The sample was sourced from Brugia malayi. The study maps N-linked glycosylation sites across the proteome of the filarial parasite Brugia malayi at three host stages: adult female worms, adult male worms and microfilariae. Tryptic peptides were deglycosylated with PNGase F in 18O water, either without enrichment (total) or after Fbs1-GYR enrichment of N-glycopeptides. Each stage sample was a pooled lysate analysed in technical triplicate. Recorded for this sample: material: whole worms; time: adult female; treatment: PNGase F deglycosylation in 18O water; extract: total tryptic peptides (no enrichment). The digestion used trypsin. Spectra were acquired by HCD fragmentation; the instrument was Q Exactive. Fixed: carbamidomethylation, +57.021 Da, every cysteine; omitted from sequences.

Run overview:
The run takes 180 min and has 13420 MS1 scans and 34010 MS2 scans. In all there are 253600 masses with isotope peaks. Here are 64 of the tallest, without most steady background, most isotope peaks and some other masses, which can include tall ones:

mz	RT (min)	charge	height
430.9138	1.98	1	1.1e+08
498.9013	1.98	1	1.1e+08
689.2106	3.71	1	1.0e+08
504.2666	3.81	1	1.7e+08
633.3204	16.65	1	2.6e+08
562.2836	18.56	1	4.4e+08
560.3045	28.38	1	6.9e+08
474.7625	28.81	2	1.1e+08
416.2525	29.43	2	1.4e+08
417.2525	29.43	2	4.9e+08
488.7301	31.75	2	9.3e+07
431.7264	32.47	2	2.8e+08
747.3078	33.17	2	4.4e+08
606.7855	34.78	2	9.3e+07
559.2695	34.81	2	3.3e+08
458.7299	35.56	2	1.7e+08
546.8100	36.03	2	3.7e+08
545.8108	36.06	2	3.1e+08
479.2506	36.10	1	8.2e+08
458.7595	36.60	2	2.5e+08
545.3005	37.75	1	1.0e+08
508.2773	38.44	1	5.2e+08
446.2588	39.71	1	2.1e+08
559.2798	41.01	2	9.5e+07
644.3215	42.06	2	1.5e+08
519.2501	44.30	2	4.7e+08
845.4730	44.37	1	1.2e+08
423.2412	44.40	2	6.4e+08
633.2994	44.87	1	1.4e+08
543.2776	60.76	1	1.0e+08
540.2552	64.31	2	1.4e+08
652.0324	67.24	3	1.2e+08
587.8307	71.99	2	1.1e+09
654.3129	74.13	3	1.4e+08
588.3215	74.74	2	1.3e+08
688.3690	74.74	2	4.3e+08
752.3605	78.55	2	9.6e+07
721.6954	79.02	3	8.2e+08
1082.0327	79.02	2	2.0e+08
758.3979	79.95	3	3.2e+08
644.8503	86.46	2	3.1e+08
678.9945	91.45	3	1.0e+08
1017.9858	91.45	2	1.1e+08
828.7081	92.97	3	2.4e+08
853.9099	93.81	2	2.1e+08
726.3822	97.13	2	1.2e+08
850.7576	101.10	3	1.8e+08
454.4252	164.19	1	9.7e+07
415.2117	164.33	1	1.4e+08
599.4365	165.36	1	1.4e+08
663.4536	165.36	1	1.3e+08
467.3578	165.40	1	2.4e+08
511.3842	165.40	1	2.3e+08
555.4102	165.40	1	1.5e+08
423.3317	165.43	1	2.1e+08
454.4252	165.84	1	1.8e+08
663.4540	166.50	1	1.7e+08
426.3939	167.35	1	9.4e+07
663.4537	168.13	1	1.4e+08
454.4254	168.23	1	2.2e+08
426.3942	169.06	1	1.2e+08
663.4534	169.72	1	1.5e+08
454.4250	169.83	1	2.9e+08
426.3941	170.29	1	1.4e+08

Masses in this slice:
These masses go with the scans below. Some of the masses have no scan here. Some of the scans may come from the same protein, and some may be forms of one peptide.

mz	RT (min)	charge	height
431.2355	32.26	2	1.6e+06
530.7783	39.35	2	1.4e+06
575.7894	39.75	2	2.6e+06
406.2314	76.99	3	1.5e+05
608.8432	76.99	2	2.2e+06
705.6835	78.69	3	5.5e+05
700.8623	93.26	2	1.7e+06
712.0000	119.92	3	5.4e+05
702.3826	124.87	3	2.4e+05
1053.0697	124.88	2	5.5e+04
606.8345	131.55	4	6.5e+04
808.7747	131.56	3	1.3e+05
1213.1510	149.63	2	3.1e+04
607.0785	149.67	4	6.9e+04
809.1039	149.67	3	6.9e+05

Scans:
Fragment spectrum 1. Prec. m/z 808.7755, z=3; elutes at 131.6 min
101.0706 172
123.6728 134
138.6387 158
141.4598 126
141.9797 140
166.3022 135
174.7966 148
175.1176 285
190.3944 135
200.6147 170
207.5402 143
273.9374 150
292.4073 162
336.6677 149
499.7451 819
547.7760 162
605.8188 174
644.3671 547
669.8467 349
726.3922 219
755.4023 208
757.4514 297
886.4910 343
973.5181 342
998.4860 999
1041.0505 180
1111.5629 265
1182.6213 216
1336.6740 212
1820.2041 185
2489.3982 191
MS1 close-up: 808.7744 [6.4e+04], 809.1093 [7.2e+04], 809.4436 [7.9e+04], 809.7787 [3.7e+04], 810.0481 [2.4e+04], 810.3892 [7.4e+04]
Best hit: RVEELQNEIVQLSEIINEIR
Assignment confidence: almost certain, 99%
Protein: Bm5427 (Bm5427, A0A0H5SBH2)
Assigned peaks:
998.4860: b8
499.7451: b8++
644.3671: y5
669.8467: b11++
886.4910: y7
973.5181: y8
757.4514: y6
175.1176: y1
1111.5629: b9
726.3922: b12++
755.4023: b6
605.8188: b10++
101.0706: imm. Q
200.6147: y3-NH3++
547.7760: b9-NH3++

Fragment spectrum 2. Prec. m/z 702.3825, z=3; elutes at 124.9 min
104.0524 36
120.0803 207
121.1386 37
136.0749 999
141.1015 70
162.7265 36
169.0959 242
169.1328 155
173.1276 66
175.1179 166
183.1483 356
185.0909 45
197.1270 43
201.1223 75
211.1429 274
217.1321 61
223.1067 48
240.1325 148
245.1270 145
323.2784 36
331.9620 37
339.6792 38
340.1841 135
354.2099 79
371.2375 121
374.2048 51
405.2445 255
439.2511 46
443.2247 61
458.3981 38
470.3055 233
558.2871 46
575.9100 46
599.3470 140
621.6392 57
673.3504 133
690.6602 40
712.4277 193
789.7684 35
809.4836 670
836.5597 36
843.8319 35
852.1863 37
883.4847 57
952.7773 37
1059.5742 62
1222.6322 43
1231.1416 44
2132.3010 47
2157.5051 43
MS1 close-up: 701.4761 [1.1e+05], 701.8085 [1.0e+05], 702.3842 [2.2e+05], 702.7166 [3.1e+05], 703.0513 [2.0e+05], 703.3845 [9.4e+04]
Best hit: LSLDPFPIYSYPLEVPVR
Assignment confidence: almost certain, 99%
Protein: NudC domain-containing protein 1 (Bm4688, A0A0I9R2R9)
Assigned peaks:
136.0749: imm. Y
809.4836: y7
183.1483: internal PI-CO
211.1429: internal PI
405.2445: y7++
470.3055: y4
120.0803: imm. F
712.4277: y6
175.1179: y1
169.1328: internal VP-CO
245.1270: internal PF
599.3470: y5
340.1841: internal PLE
673.3504: b6
371.2375: y3
354.2099: y3-NH3
201.1223: b2
173.1276: a2
1059.5742: y9
217.1321: internal PF-CO
883.4847: b8
374.2048: internal PIY
439.2511: internal PLEV
197.1270: internal VP
1222.6322: y10

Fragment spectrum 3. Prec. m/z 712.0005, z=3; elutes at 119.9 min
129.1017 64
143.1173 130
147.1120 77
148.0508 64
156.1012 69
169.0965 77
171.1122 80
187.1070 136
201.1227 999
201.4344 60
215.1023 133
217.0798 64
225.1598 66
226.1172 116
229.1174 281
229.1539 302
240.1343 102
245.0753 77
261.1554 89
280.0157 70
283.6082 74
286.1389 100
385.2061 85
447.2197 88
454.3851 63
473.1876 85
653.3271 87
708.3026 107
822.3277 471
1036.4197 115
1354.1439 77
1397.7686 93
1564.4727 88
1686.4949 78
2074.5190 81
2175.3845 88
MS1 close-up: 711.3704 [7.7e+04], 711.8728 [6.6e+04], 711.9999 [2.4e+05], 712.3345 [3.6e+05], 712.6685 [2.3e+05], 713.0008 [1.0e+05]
Best hit: DIEDVLGSVGLDVDMEDANK
Assignment confidence: highly likely, 90%
Protein: Large ribosomal subunit protein P2 (Bm1_49630, A8QCH8)
Assigned peaks:
201.1227: a2
822.3277: y7
229.1174: b2
187.1070: internal SV
215.1023: internal DV
143.1173: internal LG-CO
1036.4197: y9
286.1389: internal GLD
261.1554: y2
447.2197: y4
473.1876: b4
385.2061: internal DVLG
171.1122: internal LG
245.0753: internal ED
147.1120: y1
169.0965: internal SV-H2O
129.1017: y1-H2O
217.0798: internal ED-CO

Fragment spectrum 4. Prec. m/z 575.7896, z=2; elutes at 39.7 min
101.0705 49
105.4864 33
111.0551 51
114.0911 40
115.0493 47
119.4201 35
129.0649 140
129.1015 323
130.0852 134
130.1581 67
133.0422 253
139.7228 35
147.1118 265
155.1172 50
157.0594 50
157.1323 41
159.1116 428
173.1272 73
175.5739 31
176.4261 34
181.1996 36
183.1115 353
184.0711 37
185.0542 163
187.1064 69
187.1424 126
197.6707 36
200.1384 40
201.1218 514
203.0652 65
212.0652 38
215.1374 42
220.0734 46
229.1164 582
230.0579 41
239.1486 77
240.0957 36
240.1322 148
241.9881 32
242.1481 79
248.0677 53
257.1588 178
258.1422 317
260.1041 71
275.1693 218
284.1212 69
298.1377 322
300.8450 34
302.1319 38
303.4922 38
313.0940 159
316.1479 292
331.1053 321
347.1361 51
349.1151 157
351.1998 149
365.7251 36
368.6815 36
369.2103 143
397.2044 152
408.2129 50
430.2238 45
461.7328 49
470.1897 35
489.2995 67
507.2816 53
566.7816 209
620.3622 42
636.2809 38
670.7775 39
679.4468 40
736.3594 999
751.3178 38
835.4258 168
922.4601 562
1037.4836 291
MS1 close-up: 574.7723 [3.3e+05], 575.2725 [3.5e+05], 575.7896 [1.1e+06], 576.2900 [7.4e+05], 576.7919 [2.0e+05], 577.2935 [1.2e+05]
Best hit: LDSVCSTIQK
Assignment confidence: almost certain, 99%
Protein: Glutathione S-transferase omega (Bm17385, A0A0H5SC56)
Assigned peaks:
736.3594: y6
229.1164: b2
922.4601: y8
201.1218: a2
159.1116: internal SV-CO
129.1015: y1-H2O
298.1377: b3-H2O
331.1053: internal CST-H2O
258.1422: y2-NH3
316.1479: b3
1037.4836: y9
147.1118: y1
133.0422: imm. C(cam)
275.1693: y2
566.7816: precursor-H2O++
257.1588: y2-H2O
835.4258: y7
185.0542: internal DS-H2O
349.1151: internal CST
397.2044: b4-H2O
130.0852: y1-NH3
187.1424: internal TI-CO
242.1481: internal IQ
260.1041: internal VC
187.1064: internal SV
284.1212: internal DSV-H2O
489.2995: y4
203.0652: internal DS
248.0677: internal CS
347.1361: internal SVC
101.0705: imm. Q
461.7328: y8++
220.0734: internal CS-CO
430.2238: internal STIQ
215.1374: internal TI
230.0579: internal CS-H2O
302.1319: internal DSV
368.6815: y6++

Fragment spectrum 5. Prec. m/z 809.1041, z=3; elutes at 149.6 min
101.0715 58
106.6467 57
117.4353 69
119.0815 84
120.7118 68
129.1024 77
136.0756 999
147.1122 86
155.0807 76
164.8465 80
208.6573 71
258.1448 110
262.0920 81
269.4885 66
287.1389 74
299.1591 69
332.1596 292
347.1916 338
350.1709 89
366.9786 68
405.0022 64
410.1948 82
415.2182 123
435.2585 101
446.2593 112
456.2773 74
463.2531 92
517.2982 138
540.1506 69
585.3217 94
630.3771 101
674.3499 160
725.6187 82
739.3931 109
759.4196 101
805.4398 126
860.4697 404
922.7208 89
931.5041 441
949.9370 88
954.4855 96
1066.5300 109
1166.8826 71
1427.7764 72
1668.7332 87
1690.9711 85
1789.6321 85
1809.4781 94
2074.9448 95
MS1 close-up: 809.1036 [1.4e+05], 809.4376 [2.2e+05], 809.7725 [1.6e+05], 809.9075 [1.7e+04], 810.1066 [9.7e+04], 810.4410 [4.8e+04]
Best hit: VSYLTQLSGN(deam)ITTLATELAVAEK as its M+2 isotope
Assignment confidence: highly likely, 90%
Protein: Glutathione S-transferase omega (Bm17385, A0A0H5SC56)
Assigned peaks:
136.0756: imm. Y
931.5041: y9
860.4697: y8
347.1916: y3
332.1596: b3-H2O
674.3499: b6-H2O
517.2982: y5
805.4398: b7
415.2182: internal LATE
446.2593: y4
258.1448: y2-H2O
630.3771: y6
759.4196: y7
435.2585: a4
463.2531: b4
350.1709: b3
147.1122: y1
129.1024: y1-H2O
456.2773: internal LTQL
101.0715: imm. Q

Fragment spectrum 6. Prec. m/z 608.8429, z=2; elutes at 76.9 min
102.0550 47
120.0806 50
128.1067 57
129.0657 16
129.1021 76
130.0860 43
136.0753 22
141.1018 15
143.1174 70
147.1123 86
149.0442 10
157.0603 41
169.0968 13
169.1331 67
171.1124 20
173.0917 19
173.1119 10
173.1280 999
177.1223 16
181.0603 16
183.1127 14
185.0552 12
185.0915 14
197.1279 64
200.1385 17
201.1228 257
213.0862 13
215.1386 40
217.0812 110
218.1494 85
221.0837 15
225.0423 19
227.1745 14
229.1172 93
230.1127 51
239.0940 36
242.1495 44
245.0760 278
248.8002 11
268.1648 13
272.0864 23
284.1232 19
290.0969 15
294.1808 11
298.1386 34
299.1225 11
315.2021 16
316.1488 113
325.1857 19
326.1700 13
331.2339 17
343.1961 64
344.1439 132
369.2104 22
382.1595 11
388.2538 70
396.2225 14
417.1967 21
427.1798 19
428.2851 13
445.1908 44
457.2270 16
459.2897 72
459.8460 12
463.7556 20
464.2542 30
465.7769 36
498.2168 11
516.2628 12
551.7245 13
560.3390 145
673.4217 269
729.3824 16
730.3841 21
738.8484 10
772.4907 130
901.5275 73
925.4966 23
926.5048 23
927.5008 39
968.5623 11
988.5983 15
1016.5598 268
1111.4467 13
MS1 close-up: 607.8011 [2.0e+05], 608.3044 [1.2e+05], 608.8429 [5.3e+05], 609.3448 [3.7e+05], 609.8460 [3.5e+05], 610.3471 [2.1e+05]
Best hit: SIDEVITAGLAK
Assignment confidence: almost certain, 99%
Protein: Large ribosomal subunit protein P2 (Bm1_49630, A8QCH8)
Assigned peaks:
173.1280: a2
245.0760: internal DE
673.4217: y7
1016.5598: y10
201.1228: b2
560.3390: y6
344.1439: internal DEV
772.4907: y8
316.1488: b3
217.0812: internal DE-CO
229.1172: internal ID
147.1123: y1
218.1494: y2
129.1021: y1-H2O
901.5275: y9
459.2897: y5
143.1174: internal GL-CO
388.2538: y4
343.1961: internal ITAG
197.1279: internal IT-H2O
230.1127: internal TAG
102.0550: imm. E
445.1908: b4
242.1495: internal AGL
130.0860: y1-NH3
215.1386: internal IT
298.1386: b3-H2O
417.1967: a4
171.1124: internal GL
173.0917: internal TA
427.1798: b4-H2O
200.1385: y2-H2O
331.2339: y3
457.2270: internal IDEV
129.0657: internal AG
183.1127: b2-H2O

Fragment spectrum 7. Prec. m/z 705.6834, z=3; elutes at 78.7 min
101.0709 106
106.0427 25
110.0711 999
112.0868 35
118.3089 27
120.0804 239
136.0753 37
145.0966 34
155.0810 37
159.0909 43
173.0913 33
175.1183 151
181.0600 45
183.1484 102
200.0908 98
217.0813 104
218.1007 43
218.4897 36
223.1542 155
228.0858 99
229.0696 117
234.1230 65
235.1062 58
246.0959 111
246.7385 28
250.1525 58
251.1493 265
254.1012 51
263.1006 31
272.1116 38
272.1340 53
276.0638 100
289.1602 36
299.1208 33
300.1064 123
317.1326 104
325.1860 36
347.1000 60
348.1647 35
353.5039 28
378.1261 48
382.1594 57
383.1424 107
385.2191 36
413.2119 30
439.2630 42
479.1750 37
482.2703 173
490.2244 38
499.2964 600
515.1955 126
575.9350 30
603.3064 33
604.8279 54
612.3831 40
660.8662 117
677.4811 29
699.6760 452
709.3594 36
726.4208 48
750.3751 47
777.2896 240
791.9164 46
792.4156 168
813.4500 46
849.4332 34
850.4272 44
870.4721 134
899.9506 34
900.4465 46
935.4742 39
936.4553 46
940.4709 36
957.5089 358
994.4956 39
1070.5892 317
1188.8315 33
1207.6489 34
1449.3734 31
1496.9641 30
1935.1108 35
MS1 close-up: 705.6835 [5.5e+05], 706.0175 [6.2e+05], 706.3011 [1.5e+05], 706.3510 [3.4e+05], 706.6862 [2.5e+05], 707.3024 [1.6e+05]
Best hit: QN(deam)ATDFDIHLSGSNIPINR as its M+2 isotope
Assignment confidence: more likely than not, 70%
Other candidates: Q(deam)NATDFDIHLSGSNIPINR as its M+2 isotope, less likely, 20%
Protein: Glutathione S-transferase omega (Bm17385, A0A0H5SC56)
Assigned peaks, assuming the first:
110.0711: imm. H
499.2964: y4
957.5089: y9
1070.5892: y10
251.1493: internal IH
120.0804: imm. F
482.2703: y4-NH3
792.4156: y14++ M+1
223.1542: internal IH-CO
175.1183: y1
870.4721: y8
660.8662: y12++
101.0709: a1
217.0813: internal TD
235.1062: internal DF-CO
250.1525: y4++
272.1340: y2-NH3
378.1261: internal DFD
726.4208: y6
791.9164: y14++
813.4500: y7
900.4465: y16++ M+1
612.3831: y5
935.4742: y17++
479.1750: internal TDFD
155.0810: internal AT-H2O
940.4709: y9-NH3
325.1860: internal NIP
385.2191: y3-NH3
289.1602: y2
112.0868: imm. R-NH3
899.9506: y16++
849.4332: y15++
145.0966: internal AT-CO
1207.6489: y11
173.0913: internal AT
263.1006: internal DF

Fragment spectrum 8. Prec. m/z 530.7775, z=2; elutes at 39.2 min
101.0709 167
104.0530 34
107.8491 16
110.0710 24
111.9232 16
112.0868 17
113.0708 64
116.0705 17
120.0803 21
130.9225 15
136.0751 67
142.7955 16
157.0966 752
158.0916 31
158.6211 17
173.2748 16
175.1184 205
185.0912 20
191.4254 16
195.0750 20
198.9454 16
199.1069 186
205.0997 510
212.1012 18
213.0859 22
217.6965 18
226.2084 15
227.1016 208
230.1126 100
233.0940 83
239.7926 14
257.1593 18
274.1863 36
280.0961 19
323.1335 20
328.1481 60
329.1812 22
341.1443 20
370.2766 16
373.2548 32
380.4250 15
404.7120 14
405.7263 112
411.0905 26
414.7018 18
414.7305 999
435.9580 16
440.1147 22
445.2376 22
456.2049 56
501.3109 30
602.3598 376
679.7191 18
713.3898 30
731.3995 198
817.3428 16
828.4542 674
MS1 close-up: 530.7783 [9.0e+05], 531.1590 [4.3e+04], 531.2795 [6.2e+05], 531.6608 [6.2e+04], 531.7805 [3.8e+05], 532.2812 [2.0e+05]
Best hit: TMPETQVVR
Assignment confidence: almost certain, 99%
Protein: Glutathione S-transferase omega (Bm17385, A0A0H5SC56)
Assigned peaks:
414.7305: y7++
828.4542: y7
205.0997: a2
602.3598: y5
227.1016: internal PE
175.1184: y1
731.3995: y6
199.1069: internal PE-CO
101.0709: imm. Q
405.7263: y7-H2O++
230.1126: internal TQ
233.0940: b2
328.1481: internal PET
456.2049: internal PETQ
274.1863: y2
104.0530: imm. M
373.2548: y3
158.0916: y1-NH3
713.3898: y6-H2O
501.3109: y4
329.1812: internal TQV
212.1012: internal TQ-H2O
257.1593: y2-NH3
112.0868: imm. R-NH3

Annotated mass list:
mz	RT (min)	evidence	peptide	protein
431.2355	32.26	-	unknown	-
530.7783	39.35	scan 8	TMPETQVVR	Glutathione S-transferase omega (A0A0H5SC56)
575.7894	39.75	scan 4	LDSVCSTIQK	Glutathione S-transferase omega (A0A0H5SC56)
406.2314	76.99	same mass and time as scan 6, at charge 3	SIDEVITAGLAK	Large ribosomal subunit protein P2 (A8QCH8)
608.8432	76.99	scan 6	SIDEVITAGLAK	Large ribosomal subunit protein P2 (A8QCH8)
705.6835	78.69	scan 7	QN(deam)ATDFDIHLSGSNIPINR as its M+2 isotope (uncertain)	Glutathione S-transferase omega (A0A0H5SC56)
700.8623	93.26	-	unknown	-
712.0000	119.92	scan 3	DIEDVLGSVGLDVDMEDANK	Large ribosomal subunit protein P2 (A8QCH8)
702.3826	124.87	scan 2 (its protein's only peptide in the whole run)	LSLDPFPIYSYPLEVPVR	NudC domain-containing protein 1 (A0A0I9R2R9) (rests on one peptide)
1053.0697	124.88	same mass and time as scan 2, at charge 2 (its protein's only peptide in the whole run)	LSLDPFPIYSYPLEVPVR	NudC domain-containing protein 1 (A0A0I9R2R9) (rests on one peptide)
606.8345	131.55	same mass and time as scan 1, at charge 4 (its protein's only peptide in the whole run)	RVEELQNEIVQLSEIINEIR	Bm5427 (A0A0H5SBH2) (rests on one peptide)
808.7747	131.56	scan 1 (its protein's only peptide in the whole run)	RVEELQNEIVQLSEIINEIR	Bm5427 (A0A0H5SBH2) (rests on one peptide)
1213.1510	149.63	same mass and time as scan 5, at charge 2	VSYLTQLSGN(deam)ITTLATELAVAEK as its M+2 isotope	Glutathione S-transferase omega (A0A0H5SC56)
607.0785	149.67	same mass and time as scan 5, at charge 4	VSYLTQLSGN(deam)ITTLATELAVAEK as its M+2 isotope	Glutathione S-transferase omega (A0A0H5SC56)
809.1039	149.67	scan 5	VSYLTQLSGN(deam)ITTLATELAVAEK as its M+2 isotope	Glutathione S-transferase omega (A0A0H5SC56)

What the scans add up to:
- Scans 3 and 6: 2 peptides of Large ribosomal subunit protein P2 (Bm1_49630, A8QCH8). These scans cover residues 34-53 and 62-73 of its 125 residues.
- Scans 4, 5, 7 and 8: 4 peptides of Glutathione S-transferase omega (Bm17385, A0A0H5SC56). These scans cover residues 139-171, 229-237 and 253-271 of its 284 residues.